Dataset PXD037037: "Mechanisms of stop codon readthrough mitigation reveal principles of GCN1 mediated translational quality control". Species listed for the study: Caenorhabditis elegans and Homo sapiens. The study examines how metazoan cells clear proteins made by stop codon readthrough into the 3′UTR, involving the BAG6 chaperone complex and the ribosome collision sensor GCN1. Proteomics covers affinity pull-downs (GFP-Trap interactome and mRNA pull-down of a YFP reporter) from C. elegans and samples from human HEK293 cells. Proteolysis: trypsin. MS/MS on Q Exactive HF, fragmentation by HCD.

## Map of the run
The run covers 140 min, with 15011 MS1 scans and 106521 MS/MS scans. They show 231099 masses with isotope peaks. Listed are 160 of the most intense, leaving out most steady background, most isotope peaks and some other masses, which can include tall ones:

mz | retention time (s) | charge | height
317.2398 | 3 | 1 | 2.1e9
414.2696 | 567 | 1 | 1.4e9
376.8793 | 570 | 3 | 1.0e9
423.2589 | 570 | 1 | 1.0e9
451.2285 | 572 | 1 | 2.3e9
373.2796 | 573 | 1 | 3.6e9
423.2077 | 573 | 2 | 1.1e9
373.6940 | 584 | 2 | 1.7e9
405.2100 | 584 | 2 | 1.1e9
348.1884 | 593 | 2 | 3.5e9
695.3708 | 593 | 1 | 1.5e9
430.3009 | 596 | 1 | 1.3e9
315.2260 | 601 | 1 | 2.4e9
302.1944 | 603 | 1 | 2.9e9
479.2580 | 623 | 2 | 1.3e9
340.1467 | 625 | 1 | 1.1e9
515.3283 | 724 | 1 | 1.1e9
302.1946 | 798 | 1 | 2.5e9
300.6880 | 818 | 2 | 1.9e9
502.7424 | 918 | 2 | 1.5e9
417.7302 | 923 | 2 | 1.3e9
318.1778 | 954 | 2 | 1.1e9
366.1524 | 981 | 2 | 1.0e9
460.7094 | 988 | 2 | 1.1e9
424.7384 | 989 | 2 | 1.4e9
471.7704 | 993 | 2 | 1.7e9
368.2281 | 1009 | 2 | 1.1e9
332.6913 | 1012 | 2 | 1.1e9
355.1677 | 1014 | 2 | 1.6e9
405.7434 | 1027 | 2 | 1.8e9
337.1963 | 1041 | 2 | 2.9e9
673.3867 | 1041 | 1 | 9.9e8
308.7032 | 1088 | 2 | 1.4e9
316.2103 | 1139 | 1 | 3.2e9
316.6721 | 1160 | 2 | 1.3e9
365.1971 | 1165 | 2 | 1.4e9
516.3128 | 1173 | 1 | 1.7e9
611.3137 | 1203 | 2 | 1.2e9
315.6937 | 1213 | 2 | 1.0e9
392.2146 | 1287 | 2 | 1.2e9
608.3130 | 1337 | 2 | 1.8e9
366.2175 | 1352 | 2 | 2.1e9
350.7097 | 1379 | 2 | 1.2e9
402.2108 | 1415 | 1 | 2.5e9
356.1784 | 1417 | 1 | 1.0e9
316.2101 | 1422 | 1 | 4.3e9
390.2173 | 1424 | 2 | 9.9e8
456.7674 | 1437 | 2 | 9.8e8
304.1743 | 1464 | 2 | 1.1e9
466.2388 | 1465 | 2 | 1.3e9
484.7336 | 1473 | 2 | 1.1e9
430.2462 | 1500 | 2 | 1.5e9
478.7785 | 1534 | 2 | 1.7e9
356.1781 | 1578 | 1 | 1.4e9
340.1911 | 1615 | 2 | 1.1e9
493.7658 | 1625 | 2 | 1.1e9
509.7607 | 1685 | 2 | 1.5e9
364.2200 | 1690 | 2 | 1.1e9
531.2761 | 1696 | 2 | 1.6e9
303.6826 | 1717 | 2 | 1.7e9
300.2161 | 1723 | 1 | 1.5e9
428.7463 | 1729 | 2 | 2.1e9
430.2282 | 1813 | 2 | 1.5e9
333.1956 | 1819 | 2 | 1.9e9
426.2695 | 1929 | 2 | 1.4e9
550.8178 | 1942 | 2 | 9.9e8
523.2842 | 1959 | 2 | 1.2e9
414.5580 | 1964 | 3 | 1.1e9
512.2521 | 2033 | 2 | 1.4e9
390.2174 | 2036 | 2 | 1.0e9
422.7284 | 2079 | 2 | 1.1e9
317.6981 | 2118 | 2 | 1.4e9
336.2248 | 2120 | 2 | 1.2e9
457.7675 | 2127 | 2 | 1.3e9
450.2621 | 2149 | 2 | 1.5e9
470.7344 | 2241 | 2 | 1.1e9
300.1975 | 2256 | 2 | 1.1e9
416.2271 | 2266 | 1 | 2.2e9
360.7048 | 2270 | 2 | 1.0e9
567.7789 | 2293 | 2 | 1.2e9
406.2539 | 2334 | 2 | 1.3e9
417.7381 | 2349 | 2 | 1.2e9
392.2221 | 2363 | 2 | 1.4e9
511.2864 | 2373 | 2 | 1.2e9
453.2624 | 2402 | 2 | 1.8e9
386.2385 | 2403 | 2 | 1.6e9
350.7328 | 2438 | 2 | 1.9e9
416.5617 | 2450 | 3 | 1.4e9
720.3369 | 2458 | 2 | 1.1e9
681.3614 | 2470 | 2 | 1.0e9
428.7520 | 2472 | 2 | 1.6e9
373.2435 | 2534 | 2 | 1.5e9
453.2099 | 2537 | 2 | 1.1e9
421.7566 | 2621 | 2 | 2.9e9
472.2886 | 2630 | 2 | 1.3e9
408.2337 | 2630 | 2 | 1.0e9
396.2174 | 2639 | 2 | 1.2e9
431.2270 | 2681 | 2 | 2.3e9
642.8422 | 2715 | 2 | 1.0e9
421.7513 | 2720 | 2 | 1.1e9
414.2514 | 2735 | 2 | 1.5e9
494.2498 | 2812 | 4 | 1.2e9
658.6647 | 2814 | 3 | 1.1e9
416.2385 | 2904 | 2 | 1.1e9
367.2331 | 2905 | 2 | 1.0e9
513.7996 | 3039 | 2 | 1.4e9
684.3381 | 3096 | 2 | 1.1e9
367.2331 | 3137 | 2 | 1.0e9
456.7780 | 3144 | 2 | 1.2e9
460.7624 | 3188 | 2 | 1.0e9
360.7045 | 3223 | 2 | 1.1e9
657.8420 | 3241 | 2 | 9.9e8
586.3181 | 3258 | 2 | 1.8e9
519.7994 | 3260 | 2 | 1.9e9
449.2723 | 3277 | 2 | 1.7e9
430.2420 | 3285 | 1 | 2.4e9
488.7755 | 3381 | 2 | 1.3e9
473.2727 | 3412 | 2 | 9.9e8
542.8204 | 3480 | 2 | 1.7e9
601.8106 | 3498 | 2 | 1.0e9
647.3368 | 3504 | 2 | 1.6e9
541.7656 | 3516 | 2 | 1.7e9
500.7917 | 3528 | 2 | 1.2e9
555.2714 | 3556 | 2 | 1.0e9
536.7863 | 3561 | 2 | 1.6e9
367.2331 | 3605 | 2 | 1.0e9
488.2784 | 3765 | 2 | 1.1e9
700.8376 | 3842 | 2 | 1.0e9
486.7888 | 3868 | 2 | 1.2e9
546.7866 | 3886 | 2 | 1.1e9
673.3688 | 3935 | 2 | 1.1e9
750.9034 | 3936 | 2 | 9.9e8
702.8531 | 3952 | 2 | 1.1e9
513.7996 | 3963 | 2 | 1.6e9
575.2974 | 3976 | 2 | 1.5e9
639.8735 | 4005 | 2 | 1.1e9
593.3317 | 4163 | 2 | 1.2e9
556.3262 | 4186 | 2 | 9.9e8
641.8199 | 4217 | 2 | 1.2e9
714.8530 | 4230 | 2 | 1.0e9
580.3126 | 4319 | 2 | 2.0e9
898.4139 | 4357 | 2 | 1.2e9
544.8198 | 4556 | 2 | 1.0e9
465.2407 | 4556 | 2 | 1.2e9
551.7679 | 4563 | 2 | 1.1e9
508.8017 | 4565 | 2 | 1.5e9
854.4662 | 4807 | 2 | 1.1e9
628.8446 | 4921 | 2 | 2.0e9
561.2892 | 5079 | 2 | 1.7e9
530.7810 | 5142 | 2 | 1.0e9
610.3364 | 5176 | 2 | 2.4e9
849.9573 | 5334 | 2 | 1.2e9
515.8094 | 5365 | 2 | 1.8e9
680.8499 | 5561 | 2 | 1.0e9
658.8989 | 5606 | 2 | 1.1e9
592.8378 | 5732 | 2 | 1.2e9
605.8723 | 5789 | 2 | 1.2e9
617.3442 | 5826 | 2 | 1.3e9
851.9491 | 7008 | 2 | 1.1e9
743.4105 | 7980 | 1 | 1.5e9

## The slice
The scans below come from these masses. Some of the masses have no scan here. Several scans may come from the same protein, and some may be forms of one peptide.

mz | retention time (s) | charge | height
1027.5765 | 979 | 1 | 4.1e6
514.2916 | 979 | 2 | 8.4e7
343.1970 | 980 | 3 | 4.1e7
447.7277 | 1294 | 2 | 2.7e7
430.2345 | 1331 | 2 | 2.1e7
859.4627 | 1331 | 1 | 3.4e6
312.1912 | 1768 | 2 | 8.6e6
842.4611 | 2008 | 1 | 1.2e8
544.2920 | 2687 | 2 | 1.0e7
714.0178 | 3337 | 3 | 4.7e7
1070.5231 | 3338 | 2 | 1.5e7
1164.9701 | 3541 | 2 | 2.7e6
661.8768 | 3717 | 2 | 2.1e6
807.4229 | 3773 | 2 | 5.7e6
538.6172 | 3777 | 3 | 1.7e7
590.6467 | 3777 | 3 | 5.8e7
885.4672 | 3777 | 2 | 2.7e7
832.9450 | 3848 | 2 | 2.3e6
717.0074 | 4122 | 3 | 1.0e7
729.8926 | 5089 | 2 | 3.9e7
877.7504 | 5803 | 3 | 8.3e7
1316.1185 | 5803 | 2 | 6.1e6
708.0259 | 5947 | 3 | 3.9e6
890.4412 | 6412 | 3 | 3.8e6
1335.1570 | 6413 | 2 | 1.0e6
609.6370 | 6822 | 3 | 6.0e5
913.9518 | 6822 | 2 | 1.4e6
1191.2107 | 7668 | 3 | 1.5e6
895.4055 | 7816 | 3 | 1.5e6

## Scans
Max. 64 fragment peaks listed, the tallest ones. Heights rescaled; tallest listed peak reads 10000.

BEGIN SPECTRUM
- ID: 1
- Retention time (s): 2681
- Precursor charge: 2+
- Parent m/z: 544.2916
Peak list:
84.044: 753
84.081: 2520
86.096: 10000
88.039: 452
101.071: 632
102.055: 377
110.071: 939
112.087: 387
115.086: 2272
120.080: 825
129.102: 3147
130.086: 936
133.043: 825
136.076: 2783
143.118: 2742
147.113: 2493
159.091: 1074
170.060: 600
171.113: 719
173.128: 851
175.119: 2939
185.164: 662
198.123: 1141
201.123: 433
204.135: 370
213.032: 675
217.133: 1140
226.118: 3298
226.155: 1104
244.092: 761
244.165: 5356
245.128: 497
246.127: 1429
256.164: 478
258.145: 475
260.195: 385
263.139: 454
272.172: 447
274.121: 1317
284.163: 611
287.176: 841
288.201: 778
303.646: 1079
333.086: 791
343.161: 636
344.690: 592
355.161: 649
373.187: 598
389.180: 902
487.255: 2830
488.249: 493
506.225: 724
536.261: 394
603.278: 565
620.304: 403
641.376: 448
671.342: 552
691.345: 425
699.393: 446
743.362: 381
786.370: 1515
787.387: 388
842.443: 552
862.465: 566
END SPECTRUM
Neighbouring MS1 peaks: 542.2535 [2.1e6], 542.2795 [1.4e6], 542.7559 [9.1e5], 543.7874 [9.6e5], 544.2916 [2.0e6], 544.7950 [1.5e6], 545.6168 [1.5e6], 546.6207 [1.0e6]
Best candidate: PQYVDQIPK
Reliability: secure
From: ATP-binding cassette sub-family E member 1 (ABCE1, P61221, Homo sapiens)
Fragment annotation: 86.096 imm L/I; 244.165 y2; 226.118 b2; 129.102 y1-H2O; 487.255 y8-NH3^2; 136.076 imm Y; 84.081 imm K-NH3; 147.113 y1; 198.123 a2; 226.155 y2-H2O; 130.086 y1-NH3; 389.180 b3; 244.092 int(DQ); 84.044 imm Q-NH3; 506.225 int(QYVD); 343.161 int(VDQ); 101.071 imm Q; 862.465 y7; 603.278 b5; 488.249 b4; 263.139 int(YV); 88.039 imm D

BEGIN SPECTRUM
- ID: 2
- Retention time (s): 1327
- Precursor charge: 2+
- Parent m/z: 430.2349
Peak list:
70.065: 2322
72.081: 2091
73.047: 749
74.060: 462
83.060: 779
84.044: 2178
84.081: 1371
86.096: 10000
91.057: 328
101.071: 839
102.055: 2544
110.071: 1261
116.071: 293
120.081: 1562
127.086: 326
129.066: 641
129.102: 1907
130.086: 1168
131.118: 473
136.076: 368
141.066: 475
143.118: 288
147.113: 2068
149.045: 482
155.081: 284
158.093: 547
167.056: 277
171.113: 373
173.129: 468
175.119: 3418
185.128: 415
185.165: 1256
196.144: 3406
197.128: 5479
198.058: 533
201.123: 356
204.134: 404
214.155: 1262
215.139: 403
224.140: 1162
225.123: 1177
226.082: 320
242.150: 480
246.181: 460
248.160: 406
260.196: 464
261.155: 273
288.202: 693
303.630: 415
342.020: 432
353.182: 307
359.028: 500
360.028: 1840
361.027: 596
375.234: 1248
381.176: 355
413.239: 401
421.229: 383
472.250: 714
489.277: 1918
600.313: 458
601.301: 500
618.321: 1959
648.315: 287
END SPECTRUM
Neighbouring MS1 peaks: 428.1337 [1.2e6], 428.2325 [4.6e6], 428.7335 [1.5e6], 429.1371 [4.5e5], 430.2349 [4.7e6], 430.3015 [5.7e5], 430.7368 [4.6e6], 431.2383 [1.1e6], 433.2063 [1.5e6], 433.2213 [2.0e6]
Best candidate: QLENSLR
Reliability: secure
From: Ribosomal biogenesis protein LAS1L (LAS1L, Q9Y4W2, Homo sapiens)
Fragment annotation: 86.096 imm L/I; 175.119 y1; 102.055 imm E; 84.044 imm E-H2O; 618.321 y5; 489.277 y4; 214.155 a2; 375.234 y3; 225.123 b2-NH3; 224.140 b2-H2O; 101.071 a1; 472.250 y4-NH3; 288.202 y2; 158.093 y1-NH3; 242.150 b2; 600.313 y5-H2O; 421.229 parent-H2O^2; 353.182 b3-H2O

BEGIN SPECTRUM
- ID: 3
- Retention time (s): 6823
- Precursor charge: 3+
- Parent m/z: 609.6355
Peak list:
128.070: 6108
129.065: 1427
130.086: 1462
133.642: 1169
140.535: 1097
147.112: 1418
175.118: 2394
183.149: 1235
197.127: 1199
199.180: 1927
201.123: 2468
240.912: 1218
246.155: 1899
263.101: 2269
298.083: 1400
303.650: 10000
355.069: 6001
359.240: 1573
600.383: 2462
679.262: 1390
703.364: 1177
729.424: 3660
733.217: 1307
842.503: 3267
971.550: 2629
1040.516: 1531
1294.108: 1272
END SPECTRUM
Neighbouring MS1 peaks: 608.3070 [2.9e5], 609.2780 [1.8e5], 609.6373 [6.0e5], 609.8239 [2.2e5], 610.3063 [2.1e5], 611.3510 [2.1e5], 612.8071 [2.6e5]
Best candidate: M(ox)FETM(ox)AIEIEQLLAR
Reliability: secure
From: Golgi SNAP receptor complex member 1 (GOSR1, O95249, Homo sapiens)
Fragment annotation: 729.424 y6; 842.503 y7; 971.550 y8; 600.383 y5; 175.118 y1; 246.155 y2; 359.240 y3

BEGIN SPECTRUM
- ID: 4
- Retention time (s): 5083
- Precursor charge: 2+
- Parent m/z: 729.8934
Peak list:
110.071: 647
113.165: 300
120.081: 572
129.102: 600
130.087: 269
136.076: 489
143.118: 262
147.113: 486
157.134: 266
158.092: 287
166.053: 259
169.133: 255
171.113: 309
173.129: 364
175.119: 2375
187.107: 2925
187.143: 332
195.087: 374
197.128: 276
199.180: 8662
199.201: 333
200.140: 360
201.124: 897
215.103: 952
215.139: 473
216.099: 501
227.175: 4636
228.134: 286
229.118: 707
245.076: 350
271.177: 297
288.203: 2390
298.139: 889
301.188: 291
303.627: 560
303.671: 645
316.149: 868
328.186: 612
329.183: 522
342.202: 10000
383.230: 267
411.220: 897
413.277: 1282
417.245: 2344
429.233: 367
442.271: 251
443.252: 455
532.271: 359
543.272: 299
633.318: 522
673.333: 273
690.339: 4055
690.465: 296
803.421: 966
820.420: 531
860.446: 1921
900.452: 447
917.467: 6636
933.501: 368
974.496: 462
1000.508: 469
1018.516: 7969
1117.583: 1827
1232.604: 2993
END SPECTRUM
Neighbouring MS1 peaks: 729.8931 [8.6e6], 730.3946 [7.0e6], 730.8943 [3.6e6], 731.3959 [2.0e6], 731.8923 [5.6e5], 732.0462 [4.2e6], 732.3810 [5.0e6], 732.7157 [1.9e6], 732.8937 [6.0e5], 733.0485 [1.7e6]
Best candidate: LLDVTGGLGTDELR
Reliability: secure
From: Ribosomal biogenesis protein LAS1L (LAS1L, Q9Y4W2, Homo sapiens)
Fragment annotation: 342.202 b3; 199.180 a2; 1018.516 y10; 917.467 y9; 227.175 b2; 690.339 y6; 1232.604 y12; 187.107 int(DV-CO); 288.203 y2; 175.119 y1; 417.245 y3; 860.446 y8; 1117.583 y11; 803.421 y7; 215.103 int(DV); 201.124 int(VT); 298.139 int(DVT-H2O); 316.149 int(DVT); 229.118 int(LD); 328.186 int(LDV); 329.183 int(TGGL); 633.318 y5; 216.099 int(TGG); 1000.508 y10-H2O; 429.233 int(LDVT); 173.129 int(VT-CO); 532.271 y4; 245.076 int(DE); 171.113 int(GL); 271.177 y2-NH3; 158.092 y1-NH3; 228.134 int(GGL); 143.118 int(GL-CO)

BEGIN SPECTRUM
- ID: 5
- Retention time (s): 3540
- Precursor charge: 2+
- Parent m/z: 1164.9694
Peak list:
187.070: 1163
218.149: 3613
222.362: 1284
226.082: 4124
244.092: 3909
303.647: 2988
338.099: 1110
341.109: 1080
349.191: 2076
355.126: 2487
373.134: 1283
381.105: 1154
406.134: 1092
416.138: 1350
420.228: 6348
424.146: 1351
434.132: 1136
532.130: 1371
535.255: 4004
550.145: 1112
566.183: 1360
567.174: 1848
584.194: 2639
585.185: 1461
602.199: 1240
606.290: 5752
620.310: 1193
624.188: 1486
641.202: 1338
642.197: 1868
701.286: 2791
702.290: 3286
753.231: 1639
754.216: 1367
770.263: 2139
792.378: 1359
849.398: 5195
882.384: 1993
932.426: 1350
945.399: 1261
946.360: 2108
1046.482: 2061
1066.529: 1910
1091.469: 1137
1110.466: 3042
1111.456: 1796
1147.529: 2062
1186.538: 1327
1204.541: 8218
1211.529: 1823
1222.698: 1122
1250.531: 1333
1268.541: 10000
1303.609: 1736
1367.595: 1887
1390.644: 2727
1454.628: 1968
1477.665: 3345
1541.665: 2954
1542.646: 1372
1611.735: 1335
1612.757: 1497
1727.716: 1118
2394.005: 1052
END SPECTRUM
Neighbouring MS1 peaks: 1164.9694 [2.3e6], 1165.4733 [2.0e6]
Best candidate: ENENDGESSVGTNM(ox)GWADAMAK
Reliability: secure
From: RRP15-like protein (RRP15, Q9Y3B9, Homo sapiens)
Fragment annotation: 1268.541 y12; 1204.541 y12-CH4SO; 420.228 y4; 606.290 y6; 849.398 y8; 226.082 b2-H2O; 535.255 y5; 244.092 b2; 218.149 y2; 1477.665 y15-CH4SO; 1110.466 y10; 1541.665 y15; 1390.644 y14-CH4SO; 584.194 b5-H2O; 355.126 b3-H2O; 770.263 b7-H2O; 349.191 y3; 1454.628 y14; 1367.595 y13; 642.197 b6-NH3; 1211.529 y11; 1303.609 y13-CH4SO; 585.185 b5-NH3; 792.378 y7; 416.138 int(ENDG); 932.426 y9-CH4SO; 1250.531 y12-H2O; 373.134 b3; 602.199 b5; 187.070 int(GE); 1727.716 y17

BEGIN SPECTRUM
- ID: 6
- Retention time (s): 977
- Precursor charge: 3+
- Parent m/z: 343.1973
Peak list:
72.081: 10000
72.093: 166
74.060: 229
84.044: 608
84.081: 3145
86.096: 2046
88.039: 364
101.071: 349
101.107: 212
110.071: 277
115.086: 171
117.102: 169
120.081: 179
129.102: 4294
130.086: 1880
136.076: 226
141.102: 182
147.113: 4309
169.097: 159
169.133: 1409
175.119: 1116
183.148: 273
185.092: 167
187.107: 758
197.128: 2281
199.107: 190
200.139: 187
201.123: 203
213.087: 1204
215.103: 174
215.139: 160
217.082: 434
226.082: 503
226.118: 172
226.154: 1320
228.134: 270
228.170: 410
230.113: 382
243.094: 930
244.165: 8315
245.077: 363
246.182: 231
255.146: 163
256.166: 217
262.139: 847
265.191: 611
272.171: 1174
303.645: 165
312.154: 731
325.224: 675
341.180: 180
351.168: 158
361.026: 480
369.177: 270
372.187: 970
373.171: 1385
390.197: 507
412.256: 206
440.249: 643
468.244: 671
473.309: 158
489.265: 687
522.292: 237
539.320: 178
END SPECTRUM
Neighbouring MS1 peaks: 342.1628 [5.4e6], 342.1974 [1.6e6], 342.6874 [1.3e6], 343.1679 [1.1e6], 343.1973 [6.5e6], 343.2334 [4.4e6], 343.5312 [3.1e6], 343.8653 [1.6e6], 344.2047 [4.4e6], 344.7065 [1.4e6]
Best candidate: VKPDVVQDK
Reliability: secure
From: RRP15-like protein (RRP15, Q9Y3B9, Homo sapiens)
Fragment annotation: 72.081 imm V; 147.113 y1; 129.102 y1-H2O; 84.081 imm K-NH3; 130.086 y1-NH3; 373.171 y3-NH3; 372.187 y3-H2O; 262.139 y2; 312.154 int(PDV); 489.265 y4; 325.224 b3; 440.249 b4; 84.044 imm Q-NH3; 390.197 y3; 228.170 b2; 88.039 imm D; 101.071 imm Q; 522.292 b5-NH3; 74.060 y1^2; 101.107 imm K; 412.256 a4; 341.180 int(KPD); 539.320 b5

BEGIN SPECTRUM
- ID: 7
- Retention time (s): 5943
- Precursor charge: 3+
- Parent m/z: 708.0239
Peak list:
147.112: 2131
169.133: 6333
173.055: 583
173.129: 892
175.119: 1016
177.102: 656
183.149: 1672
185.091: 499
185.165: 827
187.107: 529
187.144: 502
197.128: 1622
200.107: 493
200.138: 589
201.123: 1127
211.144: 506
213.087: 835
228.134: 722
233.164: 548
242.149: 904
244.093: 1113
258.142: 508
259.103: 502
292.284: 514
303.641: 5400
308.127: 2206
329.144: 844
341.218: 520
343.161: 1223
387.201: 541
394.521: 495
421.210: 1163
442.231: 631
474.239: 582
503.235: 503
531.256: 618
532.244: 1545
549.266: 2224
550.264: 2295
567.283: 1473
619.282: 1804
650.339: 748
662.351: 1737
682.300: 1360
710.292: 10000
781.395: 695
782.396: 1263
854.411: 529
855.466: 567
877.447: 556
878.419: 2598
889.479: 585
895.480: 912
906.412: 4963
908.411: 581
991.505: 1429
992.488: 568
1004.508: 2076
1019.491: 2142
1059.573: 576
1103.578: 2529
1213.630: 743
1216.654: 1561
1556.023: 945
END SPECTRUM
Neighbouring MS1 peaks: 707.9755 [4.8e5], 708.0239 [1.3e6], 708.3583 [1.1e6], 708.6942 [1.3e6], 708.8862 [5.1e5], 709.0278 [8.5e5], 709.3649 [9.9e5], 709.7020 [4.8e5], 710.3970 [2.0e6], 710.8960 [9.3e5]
Best candidate: RETYC(cam)PVIVDNLIQ(deam)LC(cam)K
Reliability: favoured
From: Large ribosomal subunit protein mL37 (MRPL37, Q9BZE1, Homo sapiens), if the peptide is right
Fragment annotation: 710.292 b5; 906.412 b7; 878.419 a7; 1103.578 y9; 550.264 b4; 549.266 y4; 1019.491 b8; 147.112 y1; 1004.508 y8; 662.351 y5; 1216.654 y10; 532.244 b4-H2O; 991.505 a8; 682.300 a5; 343.161 int(DNL); 329.144 int(VDN); 442.231 int(IVDN); 531.256 y4-H2O; 889.479 y7; 387.201 b3; 341.218 int(NLI)

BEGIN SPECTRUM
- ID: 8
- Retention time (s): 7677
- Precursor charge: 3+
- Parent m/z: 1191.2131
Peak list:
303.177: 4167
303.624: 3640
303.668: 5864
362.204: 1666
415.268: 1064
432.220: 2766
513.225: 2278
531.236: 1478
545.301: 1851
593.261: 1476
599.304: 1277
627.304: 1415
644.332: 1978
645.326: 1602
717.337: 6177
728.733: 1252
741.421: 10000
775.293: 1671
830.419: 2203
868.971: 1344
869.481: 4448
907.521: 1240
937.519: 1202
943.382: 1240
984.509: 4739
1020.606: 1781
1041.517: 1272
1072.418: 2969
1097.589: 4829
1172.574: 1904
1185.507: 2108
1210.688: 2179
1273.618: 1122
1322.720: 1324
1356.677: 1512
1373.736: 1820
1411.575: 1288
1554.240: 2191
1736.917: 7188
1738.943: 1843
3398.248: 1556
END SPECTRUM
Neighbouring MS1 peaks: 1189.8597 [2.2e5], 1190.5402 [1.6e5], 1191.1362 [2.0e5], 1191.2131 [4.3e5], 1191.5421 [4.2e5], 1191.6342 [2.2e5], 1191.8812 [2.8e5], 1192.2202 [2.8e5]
Best candidate: M(ox)PGQTEDPAELMLENYDTM(ox)YLLDQPVLEQR
Reliability: favoured
Other possibilities: M(ox)PGQTEDPAELM(ox)LENYDTMYLLDQPVLEQR (outside chance)
From: Ribosomal biogenesis protein LAS1L (LAS1L, Q9Y4W2, Homo sapiens)
Fragment annotation for the leading candidate: 741.421 y6; 1097.589 y9; 984.509 y8; 869.481 y7; 303.177 y2; 1072.418 b10; 432.220 y3; 513.225 int(PGQTE); 1210.688 y10; 1185.507 b11; 545.301 y4; 1373.736 y11; 775.293 b7; 943.382 b9

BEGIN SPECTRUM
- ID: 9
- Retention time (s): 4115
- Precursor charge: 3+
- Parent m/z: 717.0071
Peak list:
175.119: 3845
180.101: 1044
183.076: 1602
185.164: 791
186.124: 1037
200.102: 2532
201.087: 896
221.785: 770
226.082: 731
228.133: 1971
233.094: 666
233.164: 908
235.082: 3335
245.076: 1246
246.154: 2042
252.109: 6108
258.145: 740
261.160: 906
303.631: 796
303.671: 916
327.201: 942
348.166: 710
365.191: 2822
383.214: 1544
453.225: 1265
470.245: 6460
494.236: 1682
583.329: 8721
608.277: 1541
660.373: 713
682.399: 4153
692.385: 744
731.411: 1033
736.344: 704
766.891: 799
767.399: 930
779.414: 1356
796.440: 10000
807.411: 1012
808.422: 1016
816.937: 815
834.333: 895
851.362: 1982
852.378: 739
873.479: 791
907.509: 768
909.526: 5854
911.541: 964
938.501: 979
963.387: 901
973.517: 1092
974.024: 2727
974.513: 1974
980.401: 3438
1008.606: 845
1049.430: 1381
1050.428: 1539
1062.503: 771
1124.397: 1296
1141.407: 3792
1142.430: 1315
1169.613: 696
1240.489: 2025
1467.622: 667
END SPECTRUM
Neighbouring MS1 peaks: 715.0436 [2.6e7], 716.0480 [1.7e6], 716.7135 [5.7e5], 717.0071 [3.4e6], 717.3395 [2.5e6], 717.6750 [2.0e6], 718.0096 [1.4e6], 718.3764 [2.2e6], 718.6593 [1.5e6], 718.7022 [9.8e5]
Best candidate: NHIENQDEC(cam)VLNVISHAR picked at isotope +1
Reliability: uncertain
From: Large ribosomal subunit protein mL37 (MRPL37, Q9BZE1, Homo sapiens), if the peptide is right
Fragment annotation: 796.440 y7; 583.329 y5; 470.245 y4; 252.109 b2; 909.526 y8; 682.399 y6; 175.119 y1; 980.401 b8; 235.082 b2-NH3; 365.191 b3; 246.154 y2; 851.362 b7; 228.133 int(LN); 494.236 b4; 383.214 y3; 608.277 b5; 779.414 y7-NH3; 453.225 y4-NH3; 245.076 int(DE); 327.201 int(VLN); 963.387 b8-NH3; 834.333 b7-NH3; 1008.606 y9; 348.166 b3-NH3; 736.344 b6

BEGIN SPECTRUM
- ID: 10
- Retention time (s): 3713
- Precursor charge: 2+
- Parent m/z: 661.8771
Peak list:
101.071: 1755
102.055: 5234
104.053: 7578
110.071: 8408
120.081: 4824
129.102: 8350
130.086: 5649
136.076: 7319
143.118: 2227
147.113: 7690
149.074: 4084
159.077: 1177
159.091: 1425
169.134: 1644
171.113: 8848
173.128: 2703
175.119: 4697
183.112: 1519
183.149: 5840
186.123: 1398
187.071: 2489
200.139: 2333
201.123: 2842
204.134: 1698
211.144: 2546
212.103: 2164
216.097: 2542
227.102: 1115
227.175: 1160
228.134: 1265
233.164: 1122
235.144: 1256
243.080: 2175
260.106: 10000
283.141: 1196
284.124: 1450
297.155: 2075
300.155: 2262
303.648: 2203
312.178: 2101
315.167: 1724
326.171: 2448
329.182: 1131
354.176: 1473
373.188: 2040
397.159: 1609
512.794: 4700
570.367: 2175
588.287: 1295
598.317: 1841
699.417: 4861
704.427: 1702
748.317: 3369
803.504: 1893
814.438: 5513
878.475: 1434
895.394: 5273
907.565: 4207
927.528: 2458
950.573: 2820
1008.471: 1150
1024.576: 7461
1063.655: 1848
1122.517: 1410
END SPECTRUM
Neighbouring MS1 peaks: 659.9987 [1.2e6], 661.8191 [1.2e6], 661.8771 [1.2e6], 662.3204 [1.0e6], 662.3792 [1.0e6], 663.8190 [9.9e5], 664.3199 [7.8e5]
Best candidate: MQIFVK(cam)TLTGK
Reliability: favoured
From: Ubiquitin-ribosomal protein eS31 fusion protein (RPS27A, P62979, Homo sapiens) (or a close relative), if the peptide is right
Fragment annotation: 260.106 b2; 129.102 y1-H2O; 147.113 y1; 104.053 imm M; 130.086 y1-NH3; 120.081 imm F; 950.573 y8; 243.080 b2-NH3; 373.188 b3; 803.504 y7; 1063.655 y9; 101.071 imm Q; 704.427 y6; 204.134 y2; 186.123 y2-H2O

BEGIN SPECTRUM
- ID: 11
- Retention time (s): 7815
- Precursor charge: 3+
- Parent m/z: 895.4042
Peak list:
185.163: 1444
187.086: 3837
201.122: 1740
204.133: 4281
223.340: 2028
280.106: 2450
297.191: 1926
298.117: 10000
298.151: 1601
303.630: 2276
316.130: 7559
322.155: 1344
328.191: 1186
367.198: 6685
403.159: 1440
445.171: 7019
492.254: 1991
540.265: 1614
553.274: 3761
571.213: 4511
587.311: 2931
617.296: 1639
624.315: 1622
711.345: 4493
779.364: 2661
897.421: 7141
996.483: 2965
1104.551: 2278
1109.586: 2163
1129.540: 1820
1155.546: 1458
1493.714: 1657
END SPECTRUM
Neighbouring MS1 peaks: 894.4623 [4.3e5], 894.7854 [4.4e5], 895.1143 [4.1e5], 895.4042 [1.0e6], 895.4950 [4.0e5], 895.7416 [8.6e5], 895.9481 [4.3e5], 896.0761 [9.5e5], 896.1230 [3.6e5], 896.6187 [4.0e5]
Best candidate: (ac)-SWESGAGPGLGSQGM(ox)DLVWSAWYGK
Reliability: probable
From: Ribosomal biogenesis protein LAS1L (LAS1L, Q9Y4W2, Homo sapiens)
Fragment annotation: 298.117 b2-H2O; 316.130 b2; 897.421 y7; 445.171 b3; 367.198 y3; 571.213 b5-H2O; 711.345 y6; 204.133 y2; 553.274 y4; 996.483 y8; 1109.586 y9; 624.315 y5; 403.159 int(WES)

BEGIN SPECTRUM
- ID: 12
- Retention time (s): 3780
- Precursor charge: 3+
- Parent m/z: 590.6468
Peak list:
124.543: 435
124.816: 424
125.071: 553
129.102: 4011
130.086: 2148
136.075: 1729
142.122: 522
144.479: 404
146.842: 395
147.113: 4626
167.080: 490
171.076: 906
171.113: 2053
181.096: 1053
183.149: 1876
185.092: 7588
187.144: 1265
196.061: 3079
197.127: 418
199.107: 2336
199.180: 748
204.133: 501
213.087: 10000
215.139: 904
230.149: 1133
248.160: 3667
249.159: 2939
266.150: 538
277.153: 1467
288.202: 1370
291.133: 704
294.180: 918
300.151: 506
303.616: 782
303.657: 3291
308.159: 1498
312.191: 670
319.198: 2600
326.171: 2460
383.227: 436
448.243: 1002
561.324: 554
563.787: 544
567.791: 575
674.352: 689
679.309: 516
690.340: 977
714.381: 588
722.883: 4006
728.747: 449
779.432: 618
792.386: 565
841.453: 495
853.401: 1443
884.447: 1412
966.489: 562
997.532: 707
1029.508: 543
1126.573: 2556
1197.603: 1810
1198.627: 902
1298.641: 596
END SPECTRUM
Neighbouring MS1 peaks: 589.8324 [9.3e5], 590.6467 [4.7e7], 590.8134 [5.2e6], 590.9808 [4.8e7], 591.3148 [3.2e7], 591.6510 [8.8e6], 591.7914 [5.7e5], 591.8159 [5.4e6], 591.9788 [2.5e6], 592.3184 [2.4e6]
Best candidate: DPLPTIASREEIEATK
Reliability: secure
From: Large ribosomal subunit protein mL37 (MRPL37, Q9BZE1, Homo sapiens)
Fragment annotation: 213.087 b2; 185.092 a2; 147.113 y1; 129.102 y1-H2O; 722.883 y13^2; 248.160 y2; 319.198 y3; 326.171 b3; 199.107 int(PT); 130.086 y1-NH3; 171.113 int(PT-CO); 308.159 b3-H2O; 187.144 int(TI-CO); 230.149 y2-H2O; 181.096 int(PT-H2O); 448.243 y4; 294.180 int(LPT-H2O); 215.139 int(TI); 674.352 y12^2; 312.191 int(LPT); 779.432 y14^2; 714.381 y13-NH3^2; 561.324 y5; 383.227 int(PTIA); 197.127 int(TI-H2O)

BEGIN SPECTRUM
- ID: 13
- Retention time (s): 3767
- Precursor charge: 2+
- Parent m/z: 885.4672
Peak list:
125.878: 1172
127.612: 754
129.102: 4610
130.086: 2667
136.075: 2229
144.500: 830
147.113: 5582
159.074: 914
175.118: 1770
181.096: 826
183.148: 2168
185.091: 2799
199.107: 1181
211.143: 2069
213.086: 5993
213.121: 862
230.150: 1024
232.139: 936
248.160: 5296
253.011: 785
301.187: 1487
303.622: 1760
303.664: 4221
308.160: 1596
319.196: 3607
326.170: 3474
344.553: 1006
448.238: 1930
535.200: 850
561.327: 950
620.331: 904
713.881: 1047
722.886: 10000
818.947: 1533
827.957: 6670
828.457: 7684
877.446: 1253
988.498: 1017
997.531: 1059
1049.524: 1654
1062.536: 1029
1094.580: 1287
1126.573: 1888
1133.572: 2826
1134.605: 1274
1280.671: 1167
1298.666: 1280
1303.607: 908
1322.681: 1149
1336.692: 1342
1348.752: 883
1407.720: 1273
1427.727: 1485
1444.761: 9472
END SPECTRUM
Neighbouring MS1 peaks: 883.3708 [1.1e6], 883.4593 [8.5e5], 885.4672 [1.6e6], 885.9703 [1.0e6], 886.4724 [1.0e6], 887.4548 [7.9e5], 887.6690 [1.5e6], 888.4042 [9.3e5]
Same neutral mass as scan 12, in a different charge state and at about the same time. Recurring here: scan 12's b2, b3, y1, y2, y3, y4, y5 and y13^2.
Best candidate: DPLPTIASREEIEATK
Reliability: secure
From: Large ribosomal subunit protein mL37 (MRPL37, Q9BZE1, Homo sapiens)
Fragment annotation: 722.886 y13^2; 1444.761 y13; 828.457 y15^2+i; 827.957 y15^2; 213.086 b2; 147.113 y1; 248.160 y2; 129.102 y1-H2O; 319.196 y3; 326.170 b3; 1133.572 y10; 185.091 a2; 130.086 y1-NH3; 183.148 int(PL-CO); 211.143 int(PL); 448.238 y4; 308.160 b3-H2O; 818.947 y15-H2O^2; 301.187 y3-H2O; 1427.727 y13-NH3; 199.107 int(PT); 1322.681 b12; 713.881 y13-H2O^2; 1062.536 y9; 230.150 y2-H2O; 561.327 y5; 159.074 int(AS); 181.096 int(PT-H2O)

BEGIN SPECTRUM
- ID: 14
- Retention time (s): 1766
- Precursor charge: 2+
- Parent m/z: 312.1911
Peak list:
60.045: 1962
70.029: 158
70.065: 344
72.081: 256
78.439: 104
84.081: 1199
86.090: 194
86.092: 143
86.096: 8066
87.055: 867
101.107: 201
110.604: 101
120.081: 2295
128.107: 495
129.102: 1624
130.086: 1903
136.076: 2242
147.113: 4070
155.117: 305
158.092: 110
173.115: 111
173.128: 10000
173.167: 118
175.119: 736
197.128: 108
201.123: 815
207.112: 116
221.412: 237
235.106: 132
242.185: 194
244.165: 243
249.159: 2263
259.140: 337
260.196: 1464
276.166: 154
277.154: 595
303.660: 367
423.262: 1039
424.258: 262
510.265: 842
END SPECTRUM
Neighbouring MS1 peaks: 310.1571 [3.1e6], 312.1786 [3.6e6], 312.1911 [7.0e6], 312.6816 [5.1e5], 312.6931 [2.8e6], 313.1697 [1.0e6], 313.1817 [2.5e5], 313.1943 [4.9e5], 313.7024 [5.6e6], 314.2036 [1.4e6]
Best candidate: no reliable match

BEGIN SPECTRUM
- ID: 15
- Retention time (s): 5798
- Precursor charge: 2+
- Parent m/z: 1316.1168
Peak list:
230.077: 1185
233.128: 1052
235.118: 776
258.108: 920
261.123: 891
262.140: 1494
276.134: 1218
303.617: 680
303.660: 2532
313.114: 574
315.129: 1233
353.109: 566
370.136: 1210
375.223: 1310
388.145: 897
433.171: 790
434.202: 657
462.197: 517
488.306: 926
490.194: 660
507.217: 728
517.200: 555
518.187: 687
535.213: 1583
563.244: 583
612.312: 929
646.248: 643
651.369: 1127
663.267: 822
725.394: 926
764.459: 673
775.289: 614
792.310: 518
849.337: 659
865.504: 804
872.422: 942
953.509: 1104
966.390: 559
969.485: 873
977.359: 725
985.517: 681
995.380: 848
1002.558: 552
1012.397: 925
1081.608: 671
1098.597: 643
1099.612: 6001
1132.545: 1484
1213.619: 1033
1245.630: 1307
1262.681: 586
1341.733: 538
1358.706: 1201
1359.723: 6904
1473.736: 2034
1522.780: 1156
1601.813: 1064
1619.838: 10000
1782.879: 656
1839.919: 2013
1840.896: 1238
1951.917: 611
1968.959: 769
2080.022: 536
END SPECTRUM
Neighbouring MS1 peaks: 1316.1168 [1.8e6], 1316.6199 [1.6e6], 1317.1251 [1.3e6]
Best candidate: NDTGFQEGYPYPYPHTLYLLDK
Reliability: secure
From: Large ribosomal subunit protein mL37 (MRPL37, Q9BZE1, Homo sapiens)
Fragment annotation: 1619.838 y13; 1359.723 y11; 1099.612 y9; 1839.919 y15; 535.213 b5; 262.140 y2; 375.223 y3; 1245.630 y10-NH3; 315.129 int(QEG); 276.134 int(FQ); 370.136 b4-H2O; 230.077 b2; 1522.780 y12; 651.369 y5; 1601.813 y13-H2O; 233.128 int(YP-CO); 612.312 int(PHTLY); 488.306 y4; 725.394 int(PHTLYL); 1012.397 b9; 258.108 int(QE); 388.145 b4; 261.123 int(YP); 995.380 b9-NH3; 663.267 b6; 865.504 y7; 235.118 int(PH); 1968.959 y16; 507.217 a5; 518.187 b5-NH3; 985.517 y8-NH3; 764.459 y6; 1081.608 y9-H2O; 849.337 b8; 434.202 int(TGFQ); 1782.879 y14; 646.248 b6-NH3; 775.289 b7-NH3; 1951.917 y16-NH3; 1262.681 y10; 313.114 b3-H2O; 517.200 b5-H2O; 1002.558 y8; 1341.733 y11-H2O; 2080.022 y17-NH3; 792.310 b7; 462.197 int(GFQE)

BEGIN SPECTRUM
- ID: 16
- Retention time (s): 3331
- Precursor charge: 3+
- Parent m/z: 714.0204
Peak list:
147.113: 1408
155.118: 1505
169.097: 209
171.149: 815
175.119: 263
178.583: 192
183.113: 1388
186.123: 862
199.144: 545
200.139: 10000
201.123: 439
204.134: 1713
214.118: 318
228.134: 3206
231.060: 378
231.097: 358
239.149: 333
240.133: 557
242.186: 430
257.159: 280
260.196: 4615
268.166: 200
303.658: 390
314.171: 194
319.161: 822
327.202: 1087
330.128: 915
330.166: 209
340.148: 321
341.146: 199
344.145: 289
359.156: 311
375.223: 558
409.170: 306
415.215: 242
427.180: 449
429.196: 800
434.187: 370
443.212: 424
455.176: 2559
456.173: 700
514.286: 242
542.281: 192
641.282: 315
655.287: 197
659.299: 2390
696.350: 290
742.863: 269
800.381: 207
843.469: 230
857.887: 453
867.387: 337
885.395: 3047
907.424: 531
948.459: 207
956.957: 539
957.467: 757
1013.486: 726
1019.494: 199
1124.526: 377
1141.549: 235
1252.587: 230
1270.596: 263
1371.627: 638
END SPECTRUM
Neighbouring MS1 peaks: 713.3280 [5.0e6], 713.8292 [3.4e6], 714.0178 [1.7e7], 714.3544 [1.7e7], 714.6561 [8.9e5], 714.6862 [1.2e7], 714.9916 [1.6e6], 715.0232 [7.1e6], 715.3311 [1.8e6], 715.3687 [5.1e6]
Best candidate: NIVVDDITEQKPEPQDDGK
Reliability: secure
From: Ribosomal biogenesis protein LAS1L (LAS1L, Q9Y4W2, Homo sapiens)
Fragment annotation: 200.139 a2; 228.134 b2; 885.395 y8; 659.299 y6; 204.134 y2; 147.113 y1; 327.202 b3; 330.128 int(VDD); 186.123 y2-H2O; 319.161 y3; 171.149 int(VV-CO); 429.196 int(VVDD); 1013.486 y9; 456.173 int(PQDD); 1371.627 y12; 199.144 int(VV); 956.957 y17^2; 907.424 y16^2; 857.887 y15^2; 443.212 int(VDDI); 231.060 int(DD); 1124.526 y10-NH3; 434.187 y4; 231.097 int(TE); 867.387 y8-H2O; 641.282 y6-H2O; 359.156 int(TEQ); 344.145 int(DDI); 257.159 int(QK); 742.863 y13^2; 1270.596 y11; 1141.549 y10; 1252.587 y11-H2O; 330.166 int(DIT); 800.381 y14^2; 341.146 int(PQD); 314.171 int(VVD)

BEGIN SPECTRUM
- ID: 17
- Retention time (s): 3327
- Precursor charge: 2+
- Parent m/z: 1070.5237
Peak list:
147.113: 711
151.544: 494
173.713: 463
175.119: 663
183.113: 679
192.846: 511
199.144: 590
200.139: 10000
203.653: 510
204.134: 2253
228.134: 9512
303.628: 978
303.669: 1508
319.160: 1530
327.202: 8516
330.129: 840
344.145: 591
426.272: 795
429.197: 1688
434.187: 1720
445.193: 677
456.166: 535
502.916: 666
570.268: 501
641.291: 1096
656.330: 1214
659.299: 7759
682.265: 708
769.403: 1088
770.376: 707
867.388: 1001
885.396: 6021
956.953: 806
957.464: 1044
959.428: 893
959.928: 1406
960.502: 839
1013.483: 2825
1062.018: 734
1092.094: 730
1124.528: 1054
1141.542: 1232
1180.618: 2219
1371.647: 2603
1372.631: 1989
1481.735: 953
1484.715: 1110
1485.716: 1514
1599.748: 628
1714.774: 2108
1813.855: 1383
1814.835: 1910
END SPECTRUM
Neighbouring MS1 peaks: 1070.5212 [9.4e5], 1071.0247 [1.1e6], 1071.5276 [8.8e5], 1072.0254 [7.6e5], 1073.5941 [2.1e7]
Same neutral mass as scan 16, in a different charge state and at about the same time. Shared peaks include scan 16's y3, y4, y6, y8, y9, y10, y12 and y17^2.
Best candidate: NIVVDDITEQKPEPQDDGK
Reliability: secure
From: Ribosomal biogenesis protein LAS1L (LAS1L, Q9Y4W2, Homo sapiens)
Fragment annotation: 200.139 a2; 228.134 b2; 327.202 b3; 659.299 y6; 885.396 y8; 1013.483 y9; 1371.647 y12; 204.134 y2; 1714.774 y15; 434.187 y4; 429.197 int(VVDD); 319.160 y3; 1485.716 y13+i; 1813.855 y16; 1141.542 y10; 656.330 b6; 1484.715 y13; 641.291 y6-H2O; 769.403 b7; 1124.528 y10-NH3; 867.388 y8-H2O; 1481.735 b13; 330.129 int(VDD); 956.953 y17^2; 426.272 b4; 1062.018 parent-NH3^2; 147.113 y1; 682.265 int(PEPQDD); 445.193 int(DDIT); 1599.748 y14; 344.145 int(DDI); 199.144 int(VV)

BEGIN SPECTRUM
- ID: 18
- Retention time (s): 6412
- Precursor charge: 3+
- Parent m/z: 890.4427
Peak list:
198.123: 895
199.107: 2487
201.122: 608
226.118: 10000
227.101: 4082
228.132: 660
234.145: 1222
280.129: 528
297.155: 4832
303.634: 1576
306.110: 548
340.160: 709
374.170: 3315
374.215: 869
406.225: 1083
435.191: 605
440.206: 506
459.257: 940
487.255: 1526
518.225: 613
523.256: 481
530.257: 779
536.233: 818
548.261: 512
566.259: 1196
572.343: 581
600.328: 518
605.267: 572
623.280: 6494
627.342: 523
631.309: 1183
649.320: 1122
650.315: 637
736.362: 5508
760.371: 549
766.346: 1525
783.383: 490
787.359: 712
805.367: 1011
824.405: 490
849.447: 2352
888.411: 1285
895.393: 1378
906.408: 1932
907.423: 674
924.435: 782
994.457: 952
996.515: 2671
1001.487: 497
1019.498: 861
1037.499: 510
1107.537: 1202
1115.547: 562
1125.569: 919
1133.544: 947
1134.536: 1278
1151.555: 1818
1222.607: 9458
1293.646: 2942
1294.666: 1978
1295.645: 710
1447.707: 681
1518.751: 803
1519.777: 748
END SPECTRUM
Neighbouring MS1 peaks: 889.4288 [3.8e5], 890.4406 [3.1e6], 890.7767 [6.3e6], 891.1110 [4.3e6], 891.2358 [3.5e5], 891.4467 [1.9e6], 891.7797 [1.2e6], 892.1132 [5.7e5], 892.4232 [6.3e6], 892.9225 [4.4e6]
Best candidate: TPSYSISSTLNPQAPEFILGC(cam)TASK
Reliability: secure
From: Ubiquitin carboxyl-terminal hydrolase 10 (USP10, Q14694, Homo sapiens)
Fragment annotation: 226.118 int(PQ); 1222.607 y11; 623.280 y6; 297.155 int(PQA); 227.101 int(PE); 374.170 int(PEF); 1293.646 y12; 996.515 y9; 199.107 b2; 849.447 y8; 906.408 b9-H2O; 1151.555 b11; 303.634 y6-NH3^2; 487.255 int(PEFI); 1134.536 b11-NH3; 234.145 y2; 1107.537 y10-H2O; 566.259 y5; 631.309 b6-H2O; 649.320 b6; 406.225 y4; 805.367 b8-H2O; 1133.544 b11-H2O; 1125.569 y10; 198.123 int(PQ-CO); 1019.498 b10-H2O; 536.233 b5; 1518.751 y14; 924.435 b9; 340.160 int(NPQ); 1447.707 b14; 228.132 int(LN); 518.225 b5-H2O; 201.122 int(SI); 605.267 y6-H2O; 1037.499 b10; 824.405 y23^3

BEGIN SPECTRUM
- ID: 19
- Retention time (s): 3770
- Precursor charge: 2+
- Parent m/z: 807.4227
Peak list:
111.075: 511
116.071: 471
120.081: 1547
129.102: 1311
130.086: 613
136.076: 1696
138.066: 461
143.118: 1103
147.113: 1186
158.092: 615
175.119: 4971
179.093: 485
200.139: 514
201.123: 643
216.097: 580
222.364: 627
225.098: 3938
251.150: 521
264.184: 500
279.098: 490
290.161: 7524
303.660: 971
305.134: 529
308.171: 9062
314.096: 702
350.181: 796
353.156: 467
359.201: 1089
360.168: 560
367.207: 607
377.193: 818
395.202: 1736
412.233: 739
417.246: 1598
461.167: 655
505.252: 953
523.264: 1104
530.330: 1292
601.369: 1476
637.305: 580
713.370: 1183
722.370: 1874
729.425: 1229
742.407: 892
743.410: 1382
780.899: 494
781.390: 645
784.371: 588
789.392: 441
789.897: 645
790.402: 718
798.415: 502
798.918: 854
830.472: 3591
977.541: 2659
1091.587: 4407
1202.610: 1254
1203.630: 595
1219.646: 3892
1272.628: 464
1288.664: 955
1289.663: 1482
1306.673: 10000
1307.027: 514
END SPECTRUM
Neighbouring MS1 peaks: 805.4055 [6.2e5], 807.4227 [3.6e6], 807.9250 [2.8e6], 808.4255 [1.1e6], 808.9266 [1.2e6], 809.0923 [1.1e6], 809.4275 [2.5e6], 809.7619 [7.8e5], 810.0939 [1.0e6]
Best candidate: GLHSQNFTQALLER
Reliability: secure
From: Ribosomal biogenesis protein LAS1L (LAS1L, Q9Y4W2, Homo sapiens)
Fragment annotation: 1306.673 y11; 308.171 b3; 290.161 b3-H2O; 175.119 y1; 1091.587 y9; 225.098 int(HS); 1219.646 y10; 830.472 y7; 977.541 y8; 722.370 y12^2; 395.202 b4; 417.246 y3; 120.081 imm F; 1289.663 y11-H2O+i; 601.369 y5; 530.330 y4; 1202.610 y10-NH3; 729.425 y6; 713.370 y12-H2O^2; 523.264 b5; 143.118 a2; 1288.664 y11-H2O; 505.252 b5-H2O; 798.918 parent-H2O^2+i; 377.193 b4-H2O; 158.092 y1-NH3; 367.207 a4; 784.371 b7; 216.097 int(SQ); 637.305 b6; 251.150 int(LH); 798.415 parent-H2O^2; 353.156 int(HSQ)

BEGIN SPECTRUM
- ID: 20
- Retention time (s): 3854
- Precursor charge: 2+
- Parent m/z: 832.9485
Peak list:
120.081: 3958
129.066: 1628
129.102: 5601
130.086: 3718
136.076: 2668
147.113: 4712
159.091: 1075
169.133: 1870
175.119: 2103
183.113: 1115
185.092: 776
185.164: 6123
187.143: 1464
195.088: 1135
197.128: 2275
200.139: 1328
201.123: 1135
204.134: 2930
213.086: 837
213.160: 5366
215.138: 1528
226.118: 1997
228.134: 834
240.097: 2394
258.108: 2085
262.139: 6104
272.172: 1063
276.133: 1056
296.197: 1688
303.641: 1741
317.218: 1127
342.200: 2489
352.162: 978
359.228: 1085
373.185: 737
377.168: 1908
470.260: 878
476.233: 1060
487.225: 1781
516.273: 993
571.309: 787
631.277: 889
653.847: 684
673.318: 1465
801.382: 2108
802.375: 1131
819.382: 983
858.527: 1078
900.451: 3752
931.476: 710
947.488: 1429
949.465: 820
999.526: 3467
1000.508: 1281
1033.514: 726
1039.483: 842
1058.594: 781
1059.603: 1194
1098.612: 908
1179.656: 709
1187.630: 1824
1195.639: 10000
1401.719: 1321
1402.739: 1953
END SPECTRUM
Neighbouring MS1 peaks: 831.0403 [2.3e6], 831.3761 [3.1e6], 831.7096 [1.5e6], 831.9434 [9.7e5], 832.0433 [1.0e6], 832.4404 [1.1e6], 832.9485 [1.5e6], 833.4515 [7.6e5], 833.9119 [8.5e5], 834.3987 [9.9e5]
Best candidate: VLEQPVVVQSVGTD(-h2o)GR
Reliability: favoured
Other possibilities: VLEQPVVVQSVGT(-h2o)DGR (outside chance)
From: Large ribosomal subunit protein mL37 (MRPL37, Q9BZE1, Homo sapiens)
Fragment annotation for the leading candidate: 1195.639 y12; 185.164 a2; 213.160 b2; 900.451 y9; 999.526 y10; 342.200 b3; 801.382 y8; 175.119 y1; 487.225 y5; 296.197 int(PVV); 673.318 y7; 470.260 b4

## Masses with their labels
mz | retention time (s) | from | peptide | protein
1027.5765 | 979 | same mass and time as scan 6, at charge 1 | VKPDVVQDK | RRP15
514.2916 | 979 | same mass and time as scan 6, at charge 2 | VKPDVVQDK | RRP15
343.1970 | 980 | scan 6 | VKPDVVQDK | RRP15
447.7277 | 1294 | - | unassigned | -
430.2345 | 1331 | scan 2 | QLENSLR | LAS1L
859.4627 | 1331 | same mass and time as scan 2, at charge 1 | QLENSLR | LAS1L
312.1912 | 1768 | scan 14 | unassigned | -
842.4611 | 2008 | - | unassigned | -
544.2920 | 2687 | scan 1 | PQYVDQIPK | ABCE1
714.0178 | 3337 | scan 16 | NIVVDDITEQKPEPQDDGK | LAS1L
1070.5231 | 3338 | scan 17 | NIVVDDITEQKPEPQDDGK | LAS1L
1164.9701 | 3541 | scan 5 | ENENDGESSVGTNM(ox)GWADAMAK | RRP15
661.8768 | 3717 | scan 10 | MQIFVK(cam)TLTGK (uncertain) | RPS27A (or a close relative), if the peptide is right
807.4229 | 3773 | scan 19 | GLHSQNFTQALLER | LAS1L
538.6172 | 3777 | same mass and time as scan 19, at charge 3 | GLHSQNFTQALLER | LAS1L
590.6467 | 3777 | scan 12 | DPLPTIASREEIEATK | MRPL37
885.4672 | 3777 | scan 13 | DPLPTIASREEIEATK | MRPL37
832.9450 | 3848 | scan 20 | VLEQPVVVQSVGTD(-h2o)GR (site uncertain) | MRPL37
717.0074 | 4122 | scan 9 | NHIENQDEC(cam)VLNVISHAR picked at isotope +1 (only a guess) | MRPL37, if the peptide is right
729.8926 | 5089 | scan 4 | LLDVTGGLGTDELR | LAS1L
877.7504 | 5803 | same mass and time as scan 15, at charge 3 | NDTGFQEGYPYPYPHTLYLLDK | MRPL37
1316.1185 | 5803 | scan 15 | NDTGFQEGYPYPYPHTLYLLDK | MRPL37
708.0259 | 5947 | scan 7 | RETYC(cam)PVIVDNLIQ(deam)LC(cam)K (uncertain) | MRPL37, if the peptide is right
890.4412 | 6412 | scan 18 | TPSYSISSTLNPQAPEFILGC(cam)TASK | USP10
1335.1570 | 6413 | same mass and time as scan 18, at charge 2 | TPSYSISSTLNPQAPEFILGC(cam)TASK | USP10
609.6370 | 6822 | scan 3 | M(ox)FETM(ox)AIEIEQLLAR | GOSR1
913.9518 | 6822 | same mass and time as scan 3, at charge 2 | M(ox)FETM(ox)AIEIEQLLAR | GOSR1
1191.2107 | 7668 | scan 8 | M(ox)PGQTEDPAELMLENYDTM(ox)YLLDQPVLEQR (site uncertain) | LAS1L
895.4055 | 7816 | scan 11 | (ac)-SWESGAGPGLGSQGM(ox)DLVWSAWYGK | LAS1L

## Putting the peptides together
- Scans 2, 4, 8, 11, 16, 17 and 19: 6 peptides of Ribosomal biogenesis protein LAS1L (LAS1L, Q9Y4W2, Homo sapiens). These scans cover residues 2-26, 99-112, 188-194, 216-234, 388-401 and 655-684 of its 734 residues.
- Scans 5 and 6: 2 peptides of RRP15-like protein (RRP15, Q9Y3B9, Homo sapiens). These scans cover residues 77-98 and 148-156 of its 282 residues.
- Scans 12, 13, 15 and 20: 3 peptides of Large ribosomal subunit protein mL37 (MRPL37, Q9BZE1, Homo sapiens). These scans cover residues 234-249, 275-296 and 335-350 of its 423 residues. Scans 7 and 9 may belong here too.